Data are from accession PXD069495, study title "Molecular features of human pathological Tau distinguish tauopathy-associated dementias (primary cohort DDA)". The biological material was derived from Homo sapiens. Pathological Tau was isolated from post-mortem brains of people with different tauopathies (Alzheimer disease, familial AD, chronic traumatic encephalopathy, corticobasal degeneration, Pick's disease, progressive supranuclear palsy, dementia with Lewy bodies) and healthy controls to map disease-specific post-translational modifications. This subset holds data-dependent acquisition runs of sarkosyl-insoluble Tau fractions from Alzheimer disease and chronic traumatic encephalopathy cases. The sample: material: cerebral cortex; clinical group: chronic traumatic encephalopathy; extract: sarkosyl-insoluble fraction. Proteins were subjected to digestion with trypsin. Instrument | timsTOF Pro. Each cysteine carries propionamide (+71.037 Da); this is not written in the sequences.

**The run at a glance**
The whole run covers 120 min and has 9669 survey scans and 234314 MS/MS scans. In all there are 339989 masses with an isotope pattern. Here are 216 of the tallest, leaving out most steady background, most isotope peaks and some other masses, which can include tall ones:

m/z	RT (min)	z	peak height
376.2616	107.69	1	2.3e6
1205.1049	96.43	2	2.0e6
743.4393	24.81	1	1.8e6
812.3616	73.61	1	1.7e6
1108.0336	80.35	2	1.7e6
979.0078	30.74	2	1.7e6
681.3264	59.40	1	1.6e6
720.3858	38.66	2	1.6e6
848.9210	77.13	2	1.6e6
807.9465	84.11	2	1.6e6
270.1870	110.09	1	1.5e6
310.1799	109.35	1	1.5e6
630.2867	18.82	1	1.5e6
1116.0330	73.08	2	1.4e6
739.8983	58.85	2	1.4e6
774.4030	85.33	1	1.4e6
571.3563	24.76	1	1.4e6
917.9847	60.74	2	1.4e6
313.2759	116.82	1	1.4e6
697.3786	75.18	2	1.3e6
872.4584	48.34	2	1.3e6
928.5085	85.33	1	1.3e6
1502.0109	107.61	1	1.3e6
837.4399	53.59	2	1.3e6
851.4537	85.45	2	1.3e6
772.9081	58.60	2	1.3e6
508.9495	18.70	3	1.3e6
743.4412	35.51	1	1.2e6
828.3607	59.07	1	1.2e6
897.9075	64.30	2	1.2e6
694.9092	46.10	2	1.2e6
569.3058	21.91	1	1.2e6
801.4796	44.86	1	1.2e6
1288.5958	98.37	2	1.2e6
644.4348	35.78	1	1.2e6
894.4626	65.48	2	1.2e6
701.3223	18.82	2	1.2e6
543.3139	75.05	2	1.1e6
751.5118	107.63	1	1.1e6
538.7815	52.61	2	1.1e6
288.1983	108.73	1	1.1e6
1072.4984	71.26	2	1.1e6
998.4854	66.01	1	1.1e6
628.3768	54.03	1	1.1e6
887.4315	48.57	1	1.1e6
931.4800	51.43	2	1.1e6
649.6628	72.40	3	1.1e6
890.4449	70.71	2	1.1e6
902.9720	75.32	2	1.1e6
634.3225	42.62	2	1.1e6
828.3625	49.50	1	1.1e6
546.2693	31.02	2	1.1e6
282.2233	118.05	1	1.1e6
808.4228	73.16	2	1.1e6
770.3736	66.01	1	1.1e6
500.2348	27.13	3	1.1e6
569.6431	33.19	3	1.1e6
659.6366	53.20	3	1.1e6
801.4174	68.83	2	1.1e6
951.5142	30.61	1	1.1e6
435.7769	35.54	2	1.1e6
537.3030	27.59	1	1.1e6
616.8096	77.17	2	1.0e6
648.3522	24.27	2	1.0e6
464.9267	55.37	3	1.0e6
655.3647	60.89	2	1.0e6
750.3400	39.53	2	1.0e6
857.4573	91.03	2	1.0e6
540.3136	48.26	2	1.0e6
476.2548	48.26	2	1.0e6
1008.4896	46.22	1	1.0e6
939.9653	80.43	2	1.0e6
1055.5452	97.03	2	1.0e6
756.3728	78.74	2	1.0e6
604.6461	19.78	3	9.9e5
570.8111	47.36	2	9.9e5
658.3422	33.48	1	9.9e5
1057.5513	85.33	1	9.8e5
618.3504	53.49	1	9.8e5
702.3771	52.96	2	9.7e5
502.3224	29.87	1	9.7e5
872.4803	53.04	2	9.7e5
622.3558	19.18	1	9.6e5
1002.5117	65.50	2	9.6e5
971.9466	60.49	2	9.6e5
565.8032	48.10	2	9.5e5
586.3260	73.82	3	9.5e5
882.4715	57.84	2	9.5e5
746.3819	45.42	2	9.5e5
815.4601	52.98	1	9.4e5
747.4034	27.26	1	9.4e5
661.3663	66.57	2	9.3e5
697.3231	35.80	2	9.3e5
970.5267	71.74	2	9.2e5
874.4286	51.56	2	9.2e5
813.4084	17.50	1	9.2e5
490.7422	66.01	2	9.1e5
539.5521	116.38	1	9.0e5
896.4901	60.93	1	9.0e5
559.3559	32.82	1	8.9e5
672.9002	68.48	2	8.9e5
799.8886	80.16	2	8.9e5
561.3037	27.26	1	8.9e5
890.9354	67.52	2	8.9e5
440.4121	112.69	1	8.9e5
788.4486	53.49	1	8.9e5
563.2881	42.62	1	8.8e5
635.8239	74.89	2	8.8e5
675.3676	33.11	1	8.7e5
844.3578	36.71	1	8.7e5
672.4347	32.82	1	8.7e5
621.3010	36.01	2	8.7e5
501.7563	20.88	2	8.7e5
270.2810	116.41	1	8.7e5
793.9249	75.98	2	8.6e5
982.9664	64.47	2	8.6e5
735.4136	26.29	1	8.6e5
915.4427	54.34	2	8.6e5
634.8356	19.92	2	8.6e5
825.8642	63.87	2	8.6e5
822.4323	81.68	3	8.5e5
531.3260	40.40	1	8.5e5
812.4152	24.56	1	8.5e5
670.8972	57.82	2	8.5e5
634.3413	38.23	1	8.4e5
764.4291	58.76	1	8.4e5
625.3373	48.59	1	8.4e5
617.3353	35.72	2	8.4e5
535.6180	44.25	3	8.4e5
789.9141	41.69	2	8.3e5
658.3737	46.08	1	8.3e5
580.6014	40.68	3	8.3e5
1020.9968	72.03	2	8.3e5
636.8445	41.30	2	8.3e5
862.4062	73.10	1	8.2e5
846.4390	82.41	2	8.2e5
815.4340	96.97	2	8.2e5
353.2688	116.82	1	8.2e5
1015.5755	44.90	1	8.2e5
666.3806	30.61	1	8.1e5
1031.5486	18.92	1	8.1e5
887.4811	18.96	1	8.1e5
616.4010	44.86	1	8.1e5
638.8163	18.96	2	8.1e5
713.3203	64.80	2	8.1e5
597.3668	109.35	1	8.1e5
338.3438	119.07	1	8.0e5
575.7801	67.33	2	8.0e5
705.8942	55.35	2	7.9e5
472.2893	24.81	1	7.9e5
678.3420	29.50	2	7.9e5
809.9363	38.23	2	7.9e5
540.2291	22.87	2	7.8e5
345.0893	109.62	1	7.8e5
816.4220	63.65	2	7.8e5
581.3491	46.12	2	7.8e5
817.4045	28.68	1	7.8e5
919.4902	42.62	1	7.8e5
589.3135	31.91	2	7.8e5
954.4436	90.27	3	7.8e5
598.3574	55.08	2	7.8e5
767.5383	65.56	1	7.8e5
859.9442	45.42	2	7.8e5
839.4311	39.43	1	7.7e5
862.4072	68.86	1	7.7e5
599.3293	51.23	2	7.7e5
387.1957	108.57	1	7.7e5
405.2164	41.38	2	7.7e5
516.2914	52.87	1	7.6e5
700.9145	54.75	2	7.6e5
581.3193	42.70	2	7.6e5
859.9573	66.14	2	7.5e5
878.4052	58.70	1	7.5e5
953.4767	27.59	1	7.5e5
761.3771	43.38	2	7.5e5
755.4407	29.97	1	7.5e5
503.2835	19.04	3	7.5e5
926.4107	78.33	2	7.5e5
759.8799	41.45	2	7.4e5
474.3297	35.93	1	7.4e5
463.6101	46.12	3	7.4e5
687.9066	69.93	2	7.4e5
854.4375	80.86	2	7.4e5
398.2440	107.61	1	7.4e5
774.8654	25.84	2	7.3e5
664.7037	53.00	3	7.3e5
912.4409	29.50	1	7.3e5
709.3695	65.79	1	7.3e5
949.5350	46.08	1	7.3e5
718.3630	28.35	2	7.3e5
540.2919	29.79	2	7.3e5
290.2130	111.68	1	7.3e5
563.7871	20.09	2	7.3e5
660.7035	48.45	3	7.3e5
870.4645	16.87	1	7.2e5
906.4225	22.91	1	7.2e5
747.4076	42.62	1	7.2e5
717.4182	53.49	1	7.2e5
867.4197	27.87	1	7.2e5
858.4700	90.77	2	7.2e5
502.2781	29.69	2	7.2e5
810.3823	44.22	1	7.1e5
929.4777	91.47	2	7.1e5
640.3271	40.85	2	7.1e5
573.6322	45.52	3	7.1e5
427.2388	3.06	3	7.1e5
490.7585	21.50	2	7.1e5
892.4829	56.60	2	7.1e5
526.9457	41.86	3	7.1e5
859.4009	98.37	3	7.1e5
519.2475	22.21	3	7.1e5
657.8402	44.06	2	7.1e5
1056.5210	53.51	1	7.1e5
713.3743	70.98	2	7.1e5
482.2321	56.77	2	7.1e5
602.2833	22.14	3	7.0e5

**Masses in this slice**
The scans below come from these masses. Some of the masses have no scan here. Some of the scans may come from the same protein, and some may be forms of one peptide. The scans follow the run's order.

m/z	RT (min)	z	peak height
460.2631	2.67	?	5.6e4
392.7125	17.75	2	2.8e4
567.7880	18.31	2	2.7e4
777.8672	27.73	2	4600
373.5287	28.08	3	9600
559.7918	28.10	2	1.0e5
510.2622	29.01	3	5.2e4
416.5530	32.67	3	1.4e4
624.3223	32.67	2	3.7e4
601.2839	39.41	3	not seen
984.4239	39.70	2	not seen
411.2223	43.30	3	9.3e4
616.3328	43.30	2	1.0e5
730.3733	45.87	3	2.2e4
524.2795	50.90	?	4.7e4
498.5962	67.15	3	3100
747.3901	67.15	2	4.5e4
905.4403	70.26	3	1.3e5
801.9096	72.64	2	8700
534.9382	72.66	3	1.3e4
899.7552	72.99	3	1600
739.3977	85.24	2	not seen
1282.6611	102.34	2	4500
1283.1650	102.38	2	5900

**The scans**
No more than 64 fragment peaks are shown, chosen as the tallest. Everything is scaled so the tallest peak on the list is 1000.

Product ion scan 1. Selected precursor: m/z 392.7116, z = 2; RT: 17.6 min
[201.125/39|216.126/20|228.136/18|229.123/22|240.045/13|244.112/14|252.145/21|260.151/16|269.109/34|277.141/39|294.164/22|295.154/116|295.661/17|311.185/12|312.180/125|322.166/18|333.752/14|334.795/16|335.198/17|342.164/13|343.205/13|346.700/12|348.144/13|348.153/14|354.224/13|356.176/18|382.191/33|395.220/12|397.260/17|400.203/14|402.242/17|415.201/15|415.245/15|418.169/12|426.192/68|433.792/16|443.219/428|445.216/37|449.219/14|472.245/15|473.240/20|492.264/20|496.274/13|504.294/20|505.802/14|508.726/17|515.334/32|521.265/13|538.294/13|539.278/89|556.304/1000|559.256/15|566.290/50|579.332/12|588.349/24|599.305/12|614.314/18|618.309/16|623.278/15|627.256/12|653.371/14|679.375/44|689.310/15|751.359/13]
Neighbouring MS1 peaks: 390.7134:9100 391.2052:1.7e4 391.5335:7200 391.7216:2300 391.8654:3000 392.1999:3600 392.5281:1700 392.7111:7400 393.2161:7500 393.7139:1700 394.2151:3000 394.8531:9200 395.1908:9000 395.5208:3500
Peptide call: none found

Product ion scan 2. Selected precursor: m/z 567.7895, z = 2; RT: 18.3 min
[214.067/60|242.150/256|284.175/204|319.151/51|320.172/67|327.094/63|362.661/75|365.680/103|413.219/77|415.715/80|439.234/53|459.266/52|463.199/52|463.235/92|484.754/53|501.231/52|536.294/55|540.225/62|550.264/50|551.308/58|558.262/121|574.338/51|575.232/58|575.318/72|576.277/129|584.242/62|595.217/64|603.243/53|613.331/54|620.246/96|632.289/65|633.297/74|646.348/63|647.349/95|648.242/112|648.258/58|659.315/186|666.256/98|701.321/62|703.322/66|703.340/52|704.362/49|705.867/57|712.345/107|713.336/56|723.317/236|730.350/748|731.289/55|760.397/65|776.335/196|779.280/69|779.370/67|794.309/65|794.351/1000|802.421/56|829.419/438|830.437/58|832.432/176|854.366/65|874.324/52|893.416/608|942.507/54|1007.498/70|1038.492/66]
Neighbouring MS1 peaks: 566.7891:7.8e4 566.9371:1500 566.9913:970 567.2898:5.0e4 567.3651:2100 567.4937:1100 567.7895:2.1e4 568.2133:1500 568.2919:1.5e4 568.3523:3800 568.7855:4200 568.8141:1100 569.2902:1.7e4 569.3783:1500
Peptide call: GALVAM(+15.99)YEHK 99%
Protein: Glucose-6-phosphate isomerase (GPI, P06744)
What each peak is:
| m/z | ion |
|---|---|
| 284.175 | y2 +HK |
| 413.219 | y3 +E |
| 576.277 | y4 +Y |
| 723.317 | y5 +M(+15.99) |
| 794.351 | y6 +A |
| 893.416 | y7 +V |
| 242.150 | b3 +GAL |
| 558.262 | y4-H2O |
| 659.315 | y5-CH4SO |
| 730.350 | y6-CH4SO |
| 776.335 | y6-H2O |
| 829.419 | y7-CH4SO |
| 942.507 | y8-CH4SO |

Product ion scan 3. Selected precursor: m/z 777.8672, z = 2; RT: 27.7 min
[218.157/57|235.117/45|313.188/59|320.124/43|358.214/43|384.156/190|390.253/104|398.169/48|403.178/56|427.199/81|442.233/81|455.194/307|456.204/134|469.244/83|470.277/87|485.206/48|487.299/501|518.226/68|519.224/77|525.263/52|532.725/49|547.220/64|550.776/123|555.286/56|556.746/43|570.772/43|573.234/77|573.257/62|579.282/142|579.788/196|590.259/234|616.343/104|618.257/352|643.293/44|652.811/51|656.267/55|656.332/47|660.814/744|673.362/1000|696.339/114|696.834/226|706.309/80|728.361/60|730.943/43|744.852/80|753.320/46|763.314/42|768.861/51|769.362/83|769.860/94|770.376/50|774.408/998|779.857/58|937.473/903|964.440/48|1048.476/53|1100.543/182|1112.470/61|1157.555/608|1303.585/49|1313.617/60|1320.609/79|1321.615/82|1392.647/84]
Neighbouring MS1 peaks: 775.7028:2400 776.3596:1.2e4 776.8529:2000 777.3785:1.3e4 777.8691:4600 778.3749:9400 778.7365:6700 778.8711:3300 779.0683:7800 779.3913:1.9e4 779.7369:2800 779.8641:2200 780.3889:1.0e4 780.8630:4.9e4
Peptide call: YAYGYYTGEPSKR 99%
Protein: Glutathione S-transferase 3, mitochondrial (MGST3, O14880)
What each peak is:
| m/z | ion |
|---|---|
| 390.253 | y3 +SKR |
| 487.299 | y4 +P |
| 616.343 | y5 +E |
| 673.362 | y6 +G |
| 774.408 | y7 +T |
| 937.473 | y8 +Y |
| 469.244 | y8^2+ |
| 1100.543 | y9 +Y |
| 550.776 | y9^2+ |
| 1157.555 | y10 +G |
| 579.282 | y10^2+ |
| 1320.609 | y11 +Y |
| 660.814 | y11^2+ |
| 696.339 | y12^2+ +A |
| 398.169 | b3 +YAY |
| 455.194 | b4 +G |
| 618.257 | b5 +Y |
| 470.277 | y4-NH3 |
| 656.332 | y6-NH3 |
| 570.772 | y10-NH3^2+ |
| 1303.585 | y11-NH3 |
| 763.314 | b6-H2O |
| 427.199 | a4 |
| 590.259 | a5 |
| 768.861 | p-H2O^2+ |
| 769.362 | p-NH3^2+ |
| 313.188 | int. PSK |
| 384.156 | int. YGY |
| 442.233 | int. EPSK |
| 485.206 | int. GYYT |
| 547.220 | int. YGYY |
| 579.788 | y10^2+ 13C |
| 769.860 | p-NH3^2+ 13C |
| 1321.615 | y11 13C |

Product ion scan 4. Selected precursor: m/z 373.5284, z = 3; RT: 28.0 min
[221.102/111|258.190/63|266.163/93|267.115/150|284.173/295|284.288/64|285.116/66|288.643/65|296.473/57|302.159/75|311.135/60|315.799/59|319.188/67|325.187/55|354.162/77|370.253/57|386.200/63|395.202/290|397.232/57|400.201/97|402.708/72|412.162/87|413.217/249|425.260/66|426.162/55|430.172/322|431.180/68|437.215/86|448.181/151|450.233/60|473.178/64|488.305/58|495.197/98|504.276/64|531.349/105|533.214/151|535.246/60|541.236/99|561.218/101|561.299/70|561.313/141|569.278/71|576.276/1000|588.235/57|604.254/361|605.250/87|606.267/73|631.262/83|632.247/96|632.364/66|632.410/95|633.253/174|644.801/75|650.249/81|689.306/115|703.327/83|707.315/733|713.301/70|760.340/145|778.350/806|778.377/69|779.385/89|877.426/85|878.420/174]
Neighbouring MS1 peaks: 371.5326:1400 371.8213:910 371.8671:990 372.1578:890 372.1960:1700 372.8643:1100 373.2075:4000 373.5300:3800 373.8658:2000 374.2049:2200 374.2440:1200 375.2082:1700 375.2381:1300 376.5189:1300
Against scan 2, the neutral mass is about 16.00 Da lighter. Recurring here: scan 2's y2, y3 and y4. Moved by the same mass: that scan's y5 to 707.315, y6 to 778.350, y7 to 877.426.
Peptide call: GALVAMYEHK 99%
Protein: Glucose-6-phosphate isomerase (GPI, P06744)
What each peak is:
| m/z | ion |
|---|---|
| 284.173 | y2 +HK |
| 413.217 | y3 +E |
| 576.276 | y4 +Y |
| 288.643 | y4^2+ |
| 707.315 | y5 +M |
| 354.162 | y5^2+ |
| 778.350 | y6 +A |
| 877.426 | y7 +V |
| 266.163 | y2-H2O |
| 395.202 | y3-H2O |
| 689.306 | y5-H2O |
| 760.340 | y6-H2O |
| 412.162 | int. YEH-H2O |
| 430.172 | int. YEH |

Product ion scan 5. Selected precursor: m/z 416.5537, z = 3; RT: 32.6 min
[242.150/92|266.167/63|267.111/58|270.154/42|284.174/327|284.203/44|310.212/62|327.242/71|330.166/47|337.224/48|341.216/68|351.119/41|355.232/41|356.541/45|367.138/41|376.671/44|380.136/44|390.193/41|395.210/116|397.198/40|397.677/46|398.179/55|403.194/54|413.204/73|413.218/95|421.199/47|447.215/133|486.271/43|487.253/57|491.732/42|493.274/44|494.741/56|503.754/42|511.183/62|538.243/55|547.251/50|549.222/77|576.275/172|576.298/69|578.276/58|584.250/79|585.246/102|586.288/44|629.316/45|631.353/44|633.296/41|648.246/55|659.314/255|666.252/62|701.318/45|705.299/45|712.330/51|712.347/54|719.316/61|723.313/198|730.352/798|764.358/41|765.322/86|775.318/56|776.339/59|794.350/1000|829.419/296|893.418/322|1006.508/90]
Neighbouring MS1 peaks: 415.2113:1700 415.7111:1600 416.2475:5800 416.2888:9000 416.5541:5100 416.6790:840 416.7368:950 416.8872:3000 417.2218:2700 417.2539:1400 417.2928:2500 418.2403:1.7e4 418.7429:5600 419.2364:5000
Relative to scan 2, this peptide measures about 113.07 Da heavier. The peaks in common include scan 2's y2, y3, y4, y5, y6 and y7. Moved by the same mass: scan 2's b3 to 355.232 (b4 here).
Peptide call: LGALVAM(+15.99)YEHK 99%
Protein: Glucose-6-phosphate isomerase (GPI, P06744)
What each peak is:
| m/z | ion |
|---|---|
| 284.174 | y2 +HK |
| 413.218 | y3 +E |
| 576.275 | y4 +Y |
| 723.313 | y5 +M(+15.99) |
| 794.350 | y6 +A |
| 397.677 | y6^2+ |
| 893.418 | y7 +V |
| 447.215 | y7^2+ |
| 1006.508 | y8 +L |
| 503.754 | y8^2+ |
| 242.150 | b3 +LGA |
| 355.232 | b4 +L |
| 395.210 | y3-H2O |
| 659.314 | y5-CH4SO |
| 705.299 | y5-H2O |
| 730.352 | y6-CH4SO |
| 776.339 | y6-H2O |
| 829.419 | y7-CH4SO |
| 494.741 | y8-H2O^2+ |
| 337.224 | b4-H2O |
| 341.216 | int. GALV |
| 511.183 | int. AM(+15.99)YE |

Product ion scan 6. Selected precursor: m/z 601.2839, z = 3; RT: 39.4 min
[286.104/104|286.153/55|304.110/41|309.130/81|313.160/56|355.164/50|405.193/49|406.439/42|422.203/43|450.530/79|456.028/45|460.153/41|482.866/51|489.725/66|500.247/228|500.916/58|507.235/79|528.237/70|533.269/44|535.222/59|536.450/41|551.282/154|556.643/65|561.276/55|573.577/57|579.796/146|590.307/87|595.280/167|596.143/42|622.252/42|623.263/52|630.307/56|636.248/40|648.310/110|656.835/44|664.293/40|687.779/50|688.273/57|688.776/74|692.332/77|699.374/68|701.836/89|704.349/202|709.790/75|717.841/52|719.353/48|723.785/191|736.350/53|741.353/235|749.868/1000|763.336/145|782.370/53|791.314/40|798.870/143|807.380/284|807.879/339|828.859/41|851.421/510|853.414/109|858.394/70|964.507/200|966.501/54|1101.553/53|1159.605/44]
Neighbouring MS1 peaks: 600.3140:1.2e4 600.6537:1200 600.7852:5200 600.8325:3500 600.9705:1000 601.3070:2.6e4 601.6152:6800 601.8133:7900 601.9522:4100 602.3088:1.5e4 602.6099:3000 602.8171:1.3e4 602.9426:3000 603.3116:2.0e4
Peptide call: STDPENGHIFNCIQR 99%
Protein: Glutathione S-transferase 3, mitochondrial (MGST3, O14880)
What each peak is:
| m/z | ion |
|---|---|
| 590.307 | y4 |
| 704.349 | y5 +N |
| 851.421 | y6 +F |
| 964.507 | y7 +I |
| 1101.553 | y8 +H |
| 551.282 | y8^2+ |
| 579.796 | y9^2+ +G |
| 749.868 | y12^2+ +PEN |
| 500.247 | y12^3+ |
| 807.380 | y13^2+ +D |
| 304.110 | b3 +STD |
| 286.153 | y2-NH3 |
| 692.332 | y11-H2O^2+ |
| 741.353 | y12-NH3^2+ |
| 798.870 | y13-NH3^2+ |
| 286.104 | b3-H2O |
| 595.280 | p-H2O^3+ |
| 309.130 | int. NGH |
| 535.222 | int. PENGH |
| 648.310 | int. PENGHI |
| 807.879 | y13^2+ 13C |

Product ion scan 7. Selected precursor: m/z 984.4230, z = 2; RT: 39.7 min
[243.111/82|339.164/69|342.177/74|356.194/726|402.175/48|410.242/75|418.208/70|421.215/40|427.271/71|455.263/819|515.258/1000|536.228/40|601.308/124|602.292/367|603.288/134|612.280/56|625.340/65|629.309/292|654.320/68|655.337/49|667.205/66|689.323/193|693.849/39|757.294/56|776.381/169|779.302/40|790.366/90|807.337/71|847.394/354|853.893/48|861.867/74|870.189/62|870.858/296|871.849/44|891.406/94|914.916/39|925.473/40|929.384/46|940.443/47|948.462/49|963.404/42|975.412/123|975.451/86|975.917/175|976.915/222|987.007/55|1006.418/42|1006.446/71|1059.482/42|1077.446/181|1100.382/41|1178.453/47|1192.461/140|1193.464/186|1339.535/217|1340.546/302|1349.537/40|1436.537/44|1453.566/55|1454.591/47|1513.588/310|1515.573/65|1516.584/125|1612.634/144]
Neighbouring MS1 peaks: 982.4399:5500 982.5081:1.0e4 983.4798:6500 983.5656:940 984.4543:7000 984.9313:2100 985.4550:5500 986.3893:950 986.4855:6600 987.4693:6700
Peptide call: LNQVCFDDDGTSSPQDR 99%
Protein: Nuclear pore complex protein Nup93 (NUP93, Q8N1F7)
What each peak is:
| m/z | ion |
|---|---|
| 418.208 | y3 +QDR |
| 515.258 | y4 +P |
| 602.292 | y5 +S |
| 689.323 | y6 +S |
| 790.366 | y7 +T |
| 847.394 | y8 +G |
| 1077.446 | y10 +DD |
| 1192.461 | y11 +D |
| 1339.535 | y12 +F |
| 1513.588 | y13 +C |
| 757.294 | y13^2+ |
| 1612.634 | y14 +V |
| 870.858 | y15^2+ +Q |
| 356.194 | b3 +LNQ |
| 455.263 | b4 +V |
| 629.309 | b5 +C |
| 776.381 | b6 +F |
| 891.406 | b7 +D |
| 1006.418 | b8 +D |
| 1453.566 | b13 |
| 861.867 | y15-H2O^2+ |
| 339.164 | b3-NH3 |
| 612.280 | b5-NH3 |
| 1349.537 | b12-NH3 |
| 1436.537 | b13-NH3 |
| 975.412 | p-H2O^2+ |
| 975.917 | p-NH3^2+ |
| 243.111 | int. NQ |
| 342.177 | int. NQV |
| 1193.464 | y11 13C |
| 1340.546 | y12 13C |

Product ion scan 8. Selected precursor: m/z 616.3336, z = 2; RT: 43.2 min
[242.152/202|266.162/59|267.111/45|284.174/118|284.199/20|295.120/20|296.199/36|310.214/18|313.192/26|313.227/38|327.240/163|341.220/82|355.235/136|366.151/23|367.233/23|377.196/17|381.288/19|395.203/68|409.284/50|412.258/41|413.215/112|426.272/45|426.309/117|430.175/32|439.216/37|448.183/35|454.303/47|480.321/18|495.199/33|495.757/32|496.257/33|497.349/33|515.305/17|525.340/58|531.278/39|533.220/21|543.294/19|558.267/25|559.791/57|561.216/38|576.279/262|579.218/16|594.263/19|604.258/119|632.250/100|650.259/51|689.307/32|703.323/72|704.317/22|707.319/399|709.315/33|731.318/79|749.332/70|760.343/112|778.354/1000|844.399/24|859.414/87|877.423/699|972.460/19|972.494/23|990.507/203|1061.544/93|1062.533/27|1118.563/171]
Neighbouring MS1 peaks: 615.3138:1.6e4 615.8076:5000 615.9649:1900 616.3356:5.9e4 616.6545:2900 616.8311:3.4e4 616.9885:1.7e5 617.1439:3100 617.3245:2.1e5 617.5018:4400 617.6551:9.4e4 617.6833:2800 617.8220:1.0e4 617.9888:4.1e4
Compared with scan 5, this peptide measures about 15.99 Da lighter. Shared peaks include scan 5's b3, b4, y2, y3 and y4. Moved by the same mass, divided by the ion's charge: scan 5's y5 to 707.319, y6 to 778.354, y7 to 877.423, y7^2+ to 439.216, y8 to 990.507.
Peptide call: LGALVAMYEHK 99%
Protein: Glucose-6-phosphate isomerase (GPI, P06744)
What each peak is:
| m/z | ion |
|---|---|
| 284.174 | y2 +HK |
| 413.215 | y3 +E |
| 576.279 | y4 +Y |
| 707.319 | y5 +M |
| 778.354 | y6 +A |
| 877.423 | y7 +V |
| 439.216 | y7^2+ |
| 990.507 | y8 +L |
| 495.757 | y8^2+ |
| 1061.544 | y9 +A |
| 531.278 | y9^2+ |
| 1118.563 | y10 +G |
| 559.791 | y10^2+ |
| 242.152 | b3 +LGA |
| 355.235 | b4 +L |
| 454.303 | b5 +V |
| 525.340 | b6 +A |
| 266.162 | y2-H2O |
| 395.203 | y3-H2O |
| 558.267 | y4-H2O |
| 689.307 | y5-H2O |
| 760.343 | y6-H2O |
| 859.414 | y7-H2O |
| 972.494 | y8-H2O |
| 327.240 | a4 |
| 426.309 | a5 |
| 497.349 | a6 |
| 267.111 | int. EH |
| 284.199 | int. ALV |
| 341.220 | int. GALV |
| 366.151 | int. AMY |
| 430.175 | int. YEH |
| 561.216 | int. MYEH |
| 496.257 | y8^2+ 13C |

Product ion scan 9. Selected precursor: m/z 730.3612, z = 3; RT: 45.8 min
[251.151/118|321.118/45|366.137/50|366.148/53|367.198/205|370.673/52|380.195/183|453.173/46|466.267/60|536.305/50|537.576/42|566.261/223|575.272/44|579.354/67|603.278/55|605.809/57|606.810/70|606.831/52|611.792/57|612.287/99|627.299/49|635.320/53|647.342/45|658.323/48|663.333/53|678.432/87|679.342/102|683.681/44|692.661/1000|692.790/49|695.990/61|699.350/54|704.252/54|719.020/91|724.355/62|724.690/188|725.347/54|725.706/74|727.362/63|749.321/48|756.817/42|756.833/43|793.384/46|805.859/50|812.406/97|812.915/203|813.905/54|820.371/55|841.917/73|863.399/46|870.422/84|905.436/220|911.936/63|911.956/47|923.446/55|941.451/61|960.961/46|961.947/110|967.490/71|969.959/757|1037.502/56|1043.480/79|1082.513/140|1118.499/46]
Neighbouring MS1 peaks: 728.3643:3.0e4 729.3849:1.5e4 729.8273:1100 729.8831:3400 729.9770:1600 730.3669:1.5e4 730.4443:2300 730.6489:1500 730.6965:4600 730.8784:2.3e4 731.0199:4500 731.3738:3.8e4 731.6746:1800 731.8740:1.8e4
Peptide call: IHEADINADKDCDVLVGYK 99%
Protein: Serine incorporator 3 (SERINC3, Q13530)
What each peak is:
| m/z | ion |
|---|---|
| 367.198 | y3 +GYK |
| 466.267 | y4 +V |
| 579.354 | y5 +L |
| 967.490 | y8 +CDV |
| 1082.513 | y9 +D |
| 605.809 | y10^2+ +K |
| 663.333 | y11^2+ +D |
| 812.406 | y14^2+ +INA |
| 905.436 | y16^2+ +AD |
| 969.959 | y17^2+ +E |
| 692.661 | y18^3+ +H |
| 251.151 | b2 +IH |
| 380.195 | b3 +E |
| 566.261 | b5 +AD |
| 679.342 | b6 +I |
| 793.384 | b7 +N |
| 611.792 | b11^2+ |
| 805.859 | b14^2+ +CDV |
| 911.936 | b16^2+ +LV |
| 960.961 | y17-H2O^2+ |
| 603.278 | b11-NH3^2+ |
| 724.355 | p-H2O^3+ |
| 724.690 | p-NH3^3+ |
| 453.173 | int. HEAD |

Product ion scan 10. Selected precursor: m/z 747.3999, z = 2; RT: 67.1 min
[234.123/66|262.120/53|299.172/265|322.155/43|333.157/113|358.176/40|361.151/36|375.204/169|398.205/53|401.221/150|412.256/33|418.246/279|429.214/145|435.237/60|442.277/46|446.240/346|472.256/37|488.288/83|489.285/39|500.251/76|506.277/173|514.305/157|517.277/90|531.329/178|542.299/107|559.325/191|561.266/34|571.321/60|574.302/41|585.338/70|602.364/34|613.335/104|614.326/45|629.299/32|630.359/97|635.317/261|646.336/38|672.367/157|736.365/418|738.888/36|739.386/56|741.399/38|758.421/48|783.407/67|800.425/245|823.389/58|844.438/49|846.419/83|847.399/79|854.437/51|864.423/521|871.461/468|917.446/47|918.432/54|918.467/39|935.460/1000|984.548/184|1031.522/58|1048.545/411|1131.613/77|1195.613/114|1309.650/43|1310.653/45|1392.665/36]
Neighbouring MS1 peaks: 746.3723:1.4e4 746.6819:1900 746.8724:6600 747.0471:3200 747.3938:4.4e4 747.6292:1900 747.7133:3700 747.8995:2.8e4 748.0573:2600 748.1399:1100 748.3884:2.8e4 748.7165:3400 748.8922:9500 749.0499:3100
Peptide call: LANFLAQTEALM(+15.99)R 99%
Protein: Glucose-6-phosphate isomerase (GPI, P06744)
What each peak is:
| m/z | ion |
|---|---|
| 322.155 | y2 +M(+15.99)R |
| 435.237 | y3 +L |
| 506.277 | y4 +A |
| 635.317 | y5 +E |
| 736.365 | y6 +T |
| 864.423 | y7 +Q |
| 935.460 | y8 +A |
| 1048.545 | y9 +L |
| 1195.613 | y10 +F |
| 1309.650 | y11 +N |
| 299.172 | b3 +LAN |
| 446.240 | b4 +F |
| 559.325 | b5 +L |
| 630.359 | b6 +A |
| 758.421 | b7 +Q |
| 442.277 | y4-CH4SO |
| 571.321 | y5-CH4SO |
| 672.367 | y6-CH4SO |
| 800.425 | y7-CH4SO |
| 846.419 | y7-H2O |
| 847.399 | y7-NH3 |
| 871.461 | y8-CH4SO |
| 917.446 | y8-H2O |
| 918.432 | y8-NH3 |
| 984.548 | y9-CH4SO |
| 1031.522 | y9-NH3 |
| 1131.613 | y10-CH4SO |
| 429.214 | b4-NH3 |
| 542.299 | b5-NH3 |
| 613.335 | b6-NH3 |
| 741.399 | b7-NH3 |
| 418.246 | a4 |
| 531.329 | a5 |
| 602.364 | a6 |
| 738.888 | p-NH3^2+ |
| 234.123 | int. NF-CO |
| 262.120 | int. NF |
| 333.157 | int. ANF |
| 375.204 | int. NFL |
| 739.386 | p-NH3^2+ 13C |
| 1310.653 | y11 13C |

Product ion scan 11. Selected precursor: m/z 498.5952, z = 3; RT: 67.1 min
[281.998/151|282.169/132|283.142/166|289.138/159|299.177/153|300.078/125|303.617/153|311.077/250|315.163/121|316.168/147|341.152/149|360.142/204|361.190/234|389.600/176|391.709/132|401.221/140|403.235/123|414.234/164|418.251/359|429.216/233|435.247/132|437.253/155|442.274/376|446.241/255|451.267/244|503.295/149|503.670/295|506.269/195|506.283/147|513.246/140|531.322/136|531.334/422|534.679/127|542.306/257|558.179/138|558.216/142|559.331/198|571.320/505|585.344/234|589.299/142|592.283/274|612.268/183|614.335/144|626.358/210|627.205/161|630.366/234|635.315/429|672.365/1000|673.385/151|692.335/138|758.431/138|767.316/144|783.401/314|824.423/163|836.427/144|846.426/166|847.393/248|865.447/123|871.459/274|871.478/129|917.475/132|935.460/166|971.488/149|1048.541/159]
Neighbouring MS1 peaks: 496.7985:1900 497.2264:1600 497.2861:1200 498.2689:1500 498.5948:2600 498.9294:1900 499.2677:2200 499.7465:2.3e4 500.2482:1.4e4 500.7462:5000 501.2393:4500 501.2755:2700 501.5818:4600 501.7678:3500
Same neutral mass as scan 10, in a different charge state and at about the same time. Shared peaks include scan 10's b4, b5, b6, b7, y4, y5, y8 and y9.
Peptide call: LANFLAQTEALM(+15.99)R 98%
Protein: Glucose-6-phosphate isomerase (GPI, P06744)
What each peak is:
| m/z | ion |
|---|---|
| 506.269 | y4 |
| 635.315 | y5 +E |
| 935.460 | y8 +AQT |
| 1048.541 | y9 +L |
| 299.177 | b3 +LAN |
| 446.241 | b4 +F |
| 559.331 | b5 +L |
| 630.366 | b6 +A |
| 758.431 | b7 +Q |
| 571.320 | y5-CH4SO |
| 672.365 | y6-CH4SO |
| 846.426 | y7-H2O |
| 847.393 | y7-NH3 |
| 589.299 | y10-H2O^2+ |
| 429.216 | b4-NH3 |
| 542.306 | b5-NH3 |
| 971.488 | b9-NH3 |
| 531.334 | a5 |
| 414.234 | int. LAQT |

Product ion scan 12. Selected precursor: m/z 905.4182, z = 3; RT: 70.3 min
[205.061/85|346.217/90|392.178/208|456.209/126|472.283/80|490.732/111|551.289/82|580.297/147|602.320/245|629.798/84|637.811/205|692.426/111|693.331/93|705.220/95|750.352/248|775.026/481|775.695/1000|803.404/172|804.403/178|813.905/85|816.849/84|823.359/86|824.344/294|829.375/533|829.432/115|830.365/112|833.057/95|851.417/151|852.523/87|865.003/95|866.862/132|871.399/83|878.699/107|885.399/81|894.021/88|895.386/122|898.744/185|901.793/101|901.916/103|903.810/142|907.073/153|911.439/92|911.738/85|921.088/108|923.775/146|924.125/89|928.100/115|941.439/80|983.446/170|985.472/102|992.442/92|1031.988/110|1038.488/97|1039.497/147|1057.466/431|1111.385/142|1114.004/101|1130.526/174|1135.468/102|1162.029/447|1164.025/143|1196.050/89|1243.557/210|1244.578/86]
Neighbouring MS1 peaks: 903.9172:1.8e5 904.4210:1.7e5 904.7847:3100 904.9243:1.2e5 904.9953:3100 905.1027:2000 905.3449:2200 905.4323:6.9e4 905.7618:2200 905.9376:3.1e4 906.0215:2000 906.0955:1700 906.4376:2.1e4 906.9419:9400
Peptide call: VEYPIM(+15.99)YSTDPEN(+0.98)GHIFNCIQR 75%; else something else 25%
Protein: Glutathione S-transferase 3, mitochondrial (MGST3, O14880), if the peptide is right
What each peak is:
| m/z | ion |
|---|---|
| 851.417 | y6 |
| 551.289 | y8^2+ +HI |
| 750.352 | y12^2+ |
| 901.916 | y15^2+ +STD |
| 983.446 | y16^2+ +Y |
| 1162.029 | y19^2+ +PIM(+15.99) |
| 775.026 | y19^3+ |
| 1243.557 | y20^2+ +Y |
| 829.375 | y20^3+ |
| 392.178 | b3 +VEY |
| 602.320 | b5 +PI |
| 693.331 | y11-NH3^2+ |
| 866.862 | b15-H2O^2+ |

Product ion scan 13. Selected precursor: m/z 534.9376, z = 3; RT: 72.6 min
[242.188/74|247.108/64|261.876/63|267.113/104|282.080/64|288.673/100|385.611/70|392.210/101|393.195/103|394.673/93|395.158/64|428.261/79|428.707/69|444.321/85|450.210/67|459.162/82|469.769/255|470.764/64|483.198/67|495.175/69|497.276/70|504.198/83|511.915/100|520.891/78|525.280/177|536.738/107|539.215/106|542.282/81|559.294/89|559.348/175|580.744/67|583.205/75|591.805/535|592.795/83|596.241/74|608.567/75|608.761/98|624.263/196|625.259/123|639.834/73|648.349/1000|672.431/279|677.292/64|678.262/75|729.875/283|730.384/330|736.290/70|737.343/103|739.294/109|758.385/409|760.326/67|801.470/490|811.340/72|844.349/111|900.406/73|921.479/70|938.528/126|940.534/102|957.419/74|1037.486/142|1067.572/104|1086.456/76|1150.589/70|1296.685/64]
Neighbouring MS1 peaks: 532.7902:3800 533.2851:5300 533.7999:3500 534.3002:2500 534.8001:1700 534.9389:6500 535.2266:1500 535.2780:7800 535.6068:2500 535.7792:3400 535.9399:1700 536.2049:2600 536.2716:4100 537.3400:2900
Peptide call: SGYIDEHELDALLK 99%
Protein: Calretinin (CALB2, P22676)
What each peak is:
| m/z | ion |
|---|---|
| 444.321 | y4 |
| 559.348 | y5 +D |
| 672.431 | y6 +L |
| 801.470 | y7 +E |
| 938.528 | y8 +H |
| 469.769 | y8^2+ |
| 1067.572 | y9 +E |
| 591.805 | y10^2+ +D |
| 648.349 | y11^2+ +I |
| 729.875 | y12^2+ +Y |
| 758.385 | y13^2+ +G |
| 242.188 | y2-H2O |
| 525.280 | y9-H2O^2+ |
| 639.834 | y11-NH3^2+ |

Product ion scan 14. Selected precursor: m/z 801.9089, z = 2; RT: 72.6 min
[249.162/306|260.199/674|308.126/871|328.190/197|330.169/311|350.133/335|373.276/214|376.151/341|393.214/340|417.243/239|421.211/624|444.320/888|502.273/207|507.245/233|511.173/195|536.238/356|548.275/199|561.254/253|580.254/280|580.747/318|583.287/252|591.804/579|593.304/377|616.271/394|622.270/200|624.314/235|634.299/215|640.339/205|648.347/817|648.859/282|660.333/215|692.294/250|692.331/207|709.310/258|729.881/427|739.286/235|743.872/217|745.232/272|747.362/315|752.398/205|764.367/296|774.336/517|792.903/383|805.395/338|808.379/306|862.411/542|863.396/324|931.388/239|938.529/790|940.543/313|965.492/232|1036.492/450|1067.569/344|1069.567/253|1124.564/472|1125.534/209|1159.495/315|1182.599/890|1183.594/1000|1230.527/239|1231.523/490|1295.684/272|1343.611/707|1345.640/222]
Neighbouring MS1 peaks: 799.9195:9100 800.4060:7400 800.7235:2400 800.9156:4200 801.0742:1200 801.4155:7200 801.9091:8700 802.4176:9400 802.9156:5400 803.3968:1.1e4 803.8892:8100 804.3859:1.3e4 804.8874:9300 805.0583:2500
The same neutral mass as scan 13, in a different charge state and at about the same time. The peaks in common include that scan's y4, y8, y9, y10^2+, y11^2+ and y12^2+.
Peptide call: SGYIDEHELDALLK 99%
Protein: Calretinin (CALB2, P22676)
What each peak is:
| m/z | ion |
|---|---|
| 260.199 | y2 +LK |
| 373.276 | y3 +L |
| 444.320 | y4 +A |
| 938.529 | y8 |
| 1067.569 | y9 +E |
| 1182.599 | y10 +D |
| 591.804 | y10^2+ |
| 1295.684 | y11 +I |
| 648.347 | y11^2+ |
| 729.881 | y12^2+ +Y |
| 308.126 | b3 +SGY |
| 421.211 | b4 +I |
| 536.238 | b5 +D |
| 931.388 | b8 +EHE |
| 1159.495 | b10 +LD |
| 580.254 | b10^2+ |
| 1230.527 | b11 +A |
| 1343.611 | b12 +L |
| 583.287 | y10-NH3^2+ |
| 393.214 | a4 |
| 792.903 | p-H2O^2+ |
| 1183.594 | y10 13C |

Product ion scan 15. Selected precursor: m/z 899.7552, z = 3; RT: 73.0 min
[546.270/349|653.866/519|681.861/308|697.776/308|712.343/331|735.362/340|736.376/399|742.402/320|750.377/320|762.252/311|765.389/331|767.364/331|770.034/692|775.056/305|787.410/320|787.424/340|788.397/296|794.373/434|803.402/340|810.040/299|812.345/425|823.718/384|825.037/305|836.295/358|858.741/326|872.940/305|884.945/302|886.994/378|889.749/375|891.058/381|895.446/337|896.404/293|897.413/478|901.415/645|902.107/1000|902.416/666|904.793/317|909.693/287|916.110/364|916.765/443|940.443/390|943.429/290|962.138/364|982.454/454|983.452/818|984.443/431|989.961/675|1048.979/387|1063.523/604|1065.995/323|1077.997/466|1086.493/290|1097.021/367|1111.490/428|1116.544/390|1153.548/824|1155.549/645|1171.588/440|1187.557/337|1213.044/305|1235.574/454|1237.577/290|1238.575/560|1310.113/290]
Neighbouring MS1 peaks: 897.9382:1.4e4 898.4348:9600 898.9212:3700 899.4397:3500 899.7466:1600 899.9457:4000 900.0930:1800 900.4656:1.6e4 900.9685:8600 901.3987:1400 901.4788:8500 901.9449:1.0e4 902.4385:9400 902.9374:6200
Peptide call: VEYPIMYSTDPENGHIFNCIQR 60%; else something else 40%
Protein: Glutathione S-transferase 3, mitochondrial (MGST3, O14880), if the peptide is right
What each peak is:
| m/z | ion |
|---|---|
| 901.415 | y15^2+ |
| 1153.548 | y19^2+ |
| 823.718 | y20^3+ +Y |
| 983.452 | b8 |

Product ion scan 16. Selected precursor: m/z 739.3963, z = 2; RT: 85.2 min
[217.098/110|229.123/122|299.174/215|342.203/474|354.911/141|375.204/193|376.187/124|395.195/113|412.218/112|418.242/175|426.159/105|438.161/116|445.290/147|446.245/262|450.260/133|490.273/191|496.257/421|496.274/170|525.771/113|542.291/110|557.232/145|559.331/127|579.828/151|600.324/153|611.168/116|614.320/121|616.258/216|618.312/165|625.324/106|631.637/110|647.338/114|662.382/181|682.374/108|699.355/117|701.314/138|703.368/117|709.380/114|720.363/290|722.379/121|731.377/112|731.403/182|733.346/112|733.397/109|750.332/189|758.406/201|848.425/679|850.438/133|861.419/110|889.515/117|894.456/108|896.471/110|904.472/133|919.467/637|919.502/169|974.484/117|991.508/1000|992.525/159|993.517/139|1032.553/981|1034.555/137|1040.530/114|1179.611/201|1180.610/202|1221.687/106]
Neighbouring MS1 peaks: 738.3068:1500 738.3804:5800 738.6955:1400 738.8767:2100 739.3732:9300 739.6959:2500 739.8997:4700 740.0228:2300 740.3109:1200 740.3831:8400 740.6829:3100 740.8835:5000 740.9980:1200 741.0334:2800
Relative to scan 11, this peptide measures about 15.99 Da lighter. Shared peaks include scan 11's b3, b4 and b5. Moved by the same mass: scan 11's y4 to 490.273, y8 to 919.467, y9 to 1032.553.
Peptide call: LANFLAQTEALMR 99%
Protein: Glucose-6-phosphate isomerase (GPI, P06744)
What each peak is:
| m/z | ion |
|---|---|
| 490.273 | y4 |
| 720.363 | y6 +TE |
| 848.425 | y7 +Q |
| 919.467 | y8 +A |
| 1032.553 | y9 +L |
| 1179.611 | y10 +F |
| 647.338 | y11^2+ +N |
| 299.174 | b3 +LAN |
| 446.245 | b4 +F |
| 559.331 | b5 +L |
| 758.406 | b7 +AQ |
| 542.291 | b5-NH3 |
| 418.242 | a4 |
| 375.204 | int. NFL |
| 1180.610 | y10 13C |

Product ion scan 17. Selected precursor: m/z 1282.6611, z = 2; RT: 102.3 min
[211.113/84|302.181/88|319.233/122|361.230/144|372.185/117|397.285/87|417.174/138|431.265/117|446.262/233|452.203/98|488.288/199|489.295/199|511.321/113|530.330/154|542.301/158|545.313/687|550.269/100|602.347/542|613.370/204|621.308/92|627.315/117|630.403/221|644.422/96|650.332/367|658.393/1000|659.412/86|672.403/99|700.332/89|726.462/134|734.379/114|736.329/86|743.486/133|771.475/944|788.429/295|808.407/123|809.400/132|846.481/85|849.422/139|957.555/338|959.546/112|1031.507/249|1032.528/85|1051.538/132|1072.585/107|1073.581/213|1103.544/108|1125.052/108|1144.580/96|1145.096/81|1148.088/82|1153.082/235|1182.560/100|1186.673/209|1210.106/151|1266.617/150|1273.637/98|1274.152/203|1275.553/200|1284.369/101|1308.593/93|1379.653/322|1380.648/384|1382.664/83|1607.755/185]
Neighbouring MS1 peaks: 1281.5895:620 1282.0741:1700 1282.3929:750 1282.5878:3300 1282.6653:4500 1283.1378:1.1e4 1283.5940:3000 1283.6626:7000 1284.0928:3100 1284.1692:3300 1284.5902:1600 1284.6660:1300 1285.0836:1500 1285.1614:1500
Peptide call: IFVQGIIWDINSFDQWGVELGK 99%
Protein: Glucose-6-phosphate isomerase (GPI, P06744)
What each peak is:
| m/z | ion |
|---|---|
| 446.262 | y4 |
| 602.347 | y6 +GV |
| 788.429 | y7 +W |
| 1031.507 | y9 +DQ |
| 1379.653 | y12 +NSF |
| 1607.755 | y14 +DI |
| 488.288 | b4 |
| 545.313 | b5 +G |
| 658.393 | b6 +I |
| 771.475 | b7 +I |
| 957.555 | b8 +W |
| 1072.585 | b9 +D |
| 1273.637 | p-H2O^2+ |
| 1274.152 | p-NH3^2+ |
| 1380.648 | y12 13C |
Probably co-isolated: LCYVALDFEQEMATAASSSSLEK (2+, m/z 1282.59): b4 550.269, b5 621.308, y6 650.332, y8 808.407, b7 849.422, y12 1182.560

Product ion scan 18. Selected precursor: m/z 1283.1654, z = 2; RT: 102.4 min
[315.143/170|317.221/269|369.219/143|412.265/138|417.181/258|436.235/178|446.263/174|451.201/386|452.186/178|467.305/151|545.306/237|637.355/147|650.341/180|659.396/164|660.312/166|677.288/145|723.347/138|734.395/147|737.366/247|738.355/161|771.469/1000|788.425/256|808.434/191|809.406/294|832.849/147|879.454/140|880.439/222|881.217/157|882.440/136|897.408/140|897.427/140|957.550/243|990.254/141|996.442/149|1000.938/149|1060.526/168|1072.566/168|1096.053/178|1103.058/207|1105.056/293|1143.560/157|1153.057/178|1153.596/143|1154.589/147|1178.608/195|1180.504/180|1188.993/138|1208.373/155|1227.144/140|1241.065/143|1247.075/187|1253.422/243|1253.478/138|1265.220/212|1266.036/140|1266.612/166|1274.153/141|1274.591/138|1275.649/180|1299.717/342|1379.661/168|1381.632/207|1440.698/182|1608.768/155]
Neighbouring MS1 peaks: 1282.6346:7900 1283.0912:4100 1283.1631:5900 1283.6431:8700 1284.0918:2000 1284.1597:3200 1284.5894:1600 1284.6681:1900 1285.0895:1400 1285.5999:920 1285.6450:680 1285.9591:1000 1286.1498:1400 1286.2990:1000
Peptide call: IFVQGIIWDINSFDQWGVELGK as its M+1 isotope 35%; else IFVQGIIWDINSFDQ(+0.98)WGVELGK 5%; else something else 60%
Protein: Glucose-6-phosphate isomerase (GPI, P06744), if the peptide is right
What each peak is under the best match:
| m/z | ion |
|---|---|
| 317.221 | y3 +LGK |
| 446.263 | y4 +E |
| 788.425 | y7 +WGV |
| 1379.661 | y12 |
| 897.427 | y15^2+ +WDI |
| 1103.058 | y19^2+ |
| 545.306 | b5 |
| 771.469 | b7 +II |
| 957.550 | b8 +W |
| 1072.566 | b9 +D |
| 1299.717 | b11 +IN |
| 738.355 | y13-NH3^2+ |
| 1143.560 | y20-H2O^2+ |
| 1274.153 | p-NH3^2+ |

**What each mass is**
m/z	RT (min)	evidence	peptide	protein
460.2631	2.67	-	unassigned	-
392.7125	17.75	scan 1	unassigned	-
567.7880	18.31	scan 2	GALVAM(+15.99)YEHK	GPI
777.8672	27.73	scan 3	YAYGYYTGEPSKR	MGST3
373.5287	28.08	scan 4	GALVAMYEHK	GPI
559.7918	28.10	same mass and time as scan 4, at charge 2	GALVAMYEHK	GPI
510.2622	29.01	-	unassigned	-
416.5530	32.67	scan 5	LGALVAM(+15.99)YEHK	GPI
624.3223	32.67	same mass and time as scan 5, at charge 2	LGALVAM(+15.99)YEHK	GPI
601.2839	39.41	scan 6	STDPENGHIFNCIQR	MGST3
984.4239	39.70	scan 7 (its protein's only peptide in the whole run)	LNQVCFDDDGTSSPQDR	NUP93 (rests on one peptide)
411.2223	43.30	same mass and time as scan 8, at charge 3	LGALVAMYEHK	GPI
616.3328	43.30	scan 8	LGALVAMYEHK	GPI
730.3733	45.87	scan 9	IHEADINADKDCDVLVGYK	SERINC3
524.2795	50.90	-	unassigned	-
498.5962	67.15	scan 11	LANFLAQTEALM(+15.99)R	GPI
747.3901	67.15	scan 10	LANFLAQTEALM(+15.99)R	GPI
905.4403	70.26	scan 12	VEYPIM(+15.99)YSTDPEN(+0.98)GHIFNCIQR (uncertain)	MGST3, if the peptide is right
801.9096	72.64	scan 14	SGYIDEHELDALLK	CALB2
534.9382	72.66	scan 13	SGYIDEHELDALLK	CALB2
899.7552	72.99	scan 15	VEYPIMYSTDPENGHIFNCIQR (uncertain)	MGST3, if the peptide is right
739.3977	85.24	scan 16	LANFLAQTEALMR	GPI
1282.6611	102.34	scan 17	IFVQGIIWDINSFDQWGVELGK	GPI
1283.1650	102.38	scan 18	IFVQGIIWDINSFDQWGVELGK as its M+1 isotope (only a guess)	GPI, if the peptide is right

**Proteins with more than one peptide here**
- Scans 2, 4, 5, 8, 10, 11, 16 and 17: 4 peptides of Glucose-6-phosphate isomerase (GPI, P06744). These scans cover residues 426-438 and 487-519 of its 558 residues. Scan 18 may belong here too.
- Scans 3 and 6: 2 peptides of Glutathione S-transferase 3, mitochondrial (MGST3, O14880). These scans cover residues 45-59 and 100-112 of its 152 residues. Scans 12 and 15 may belong here too.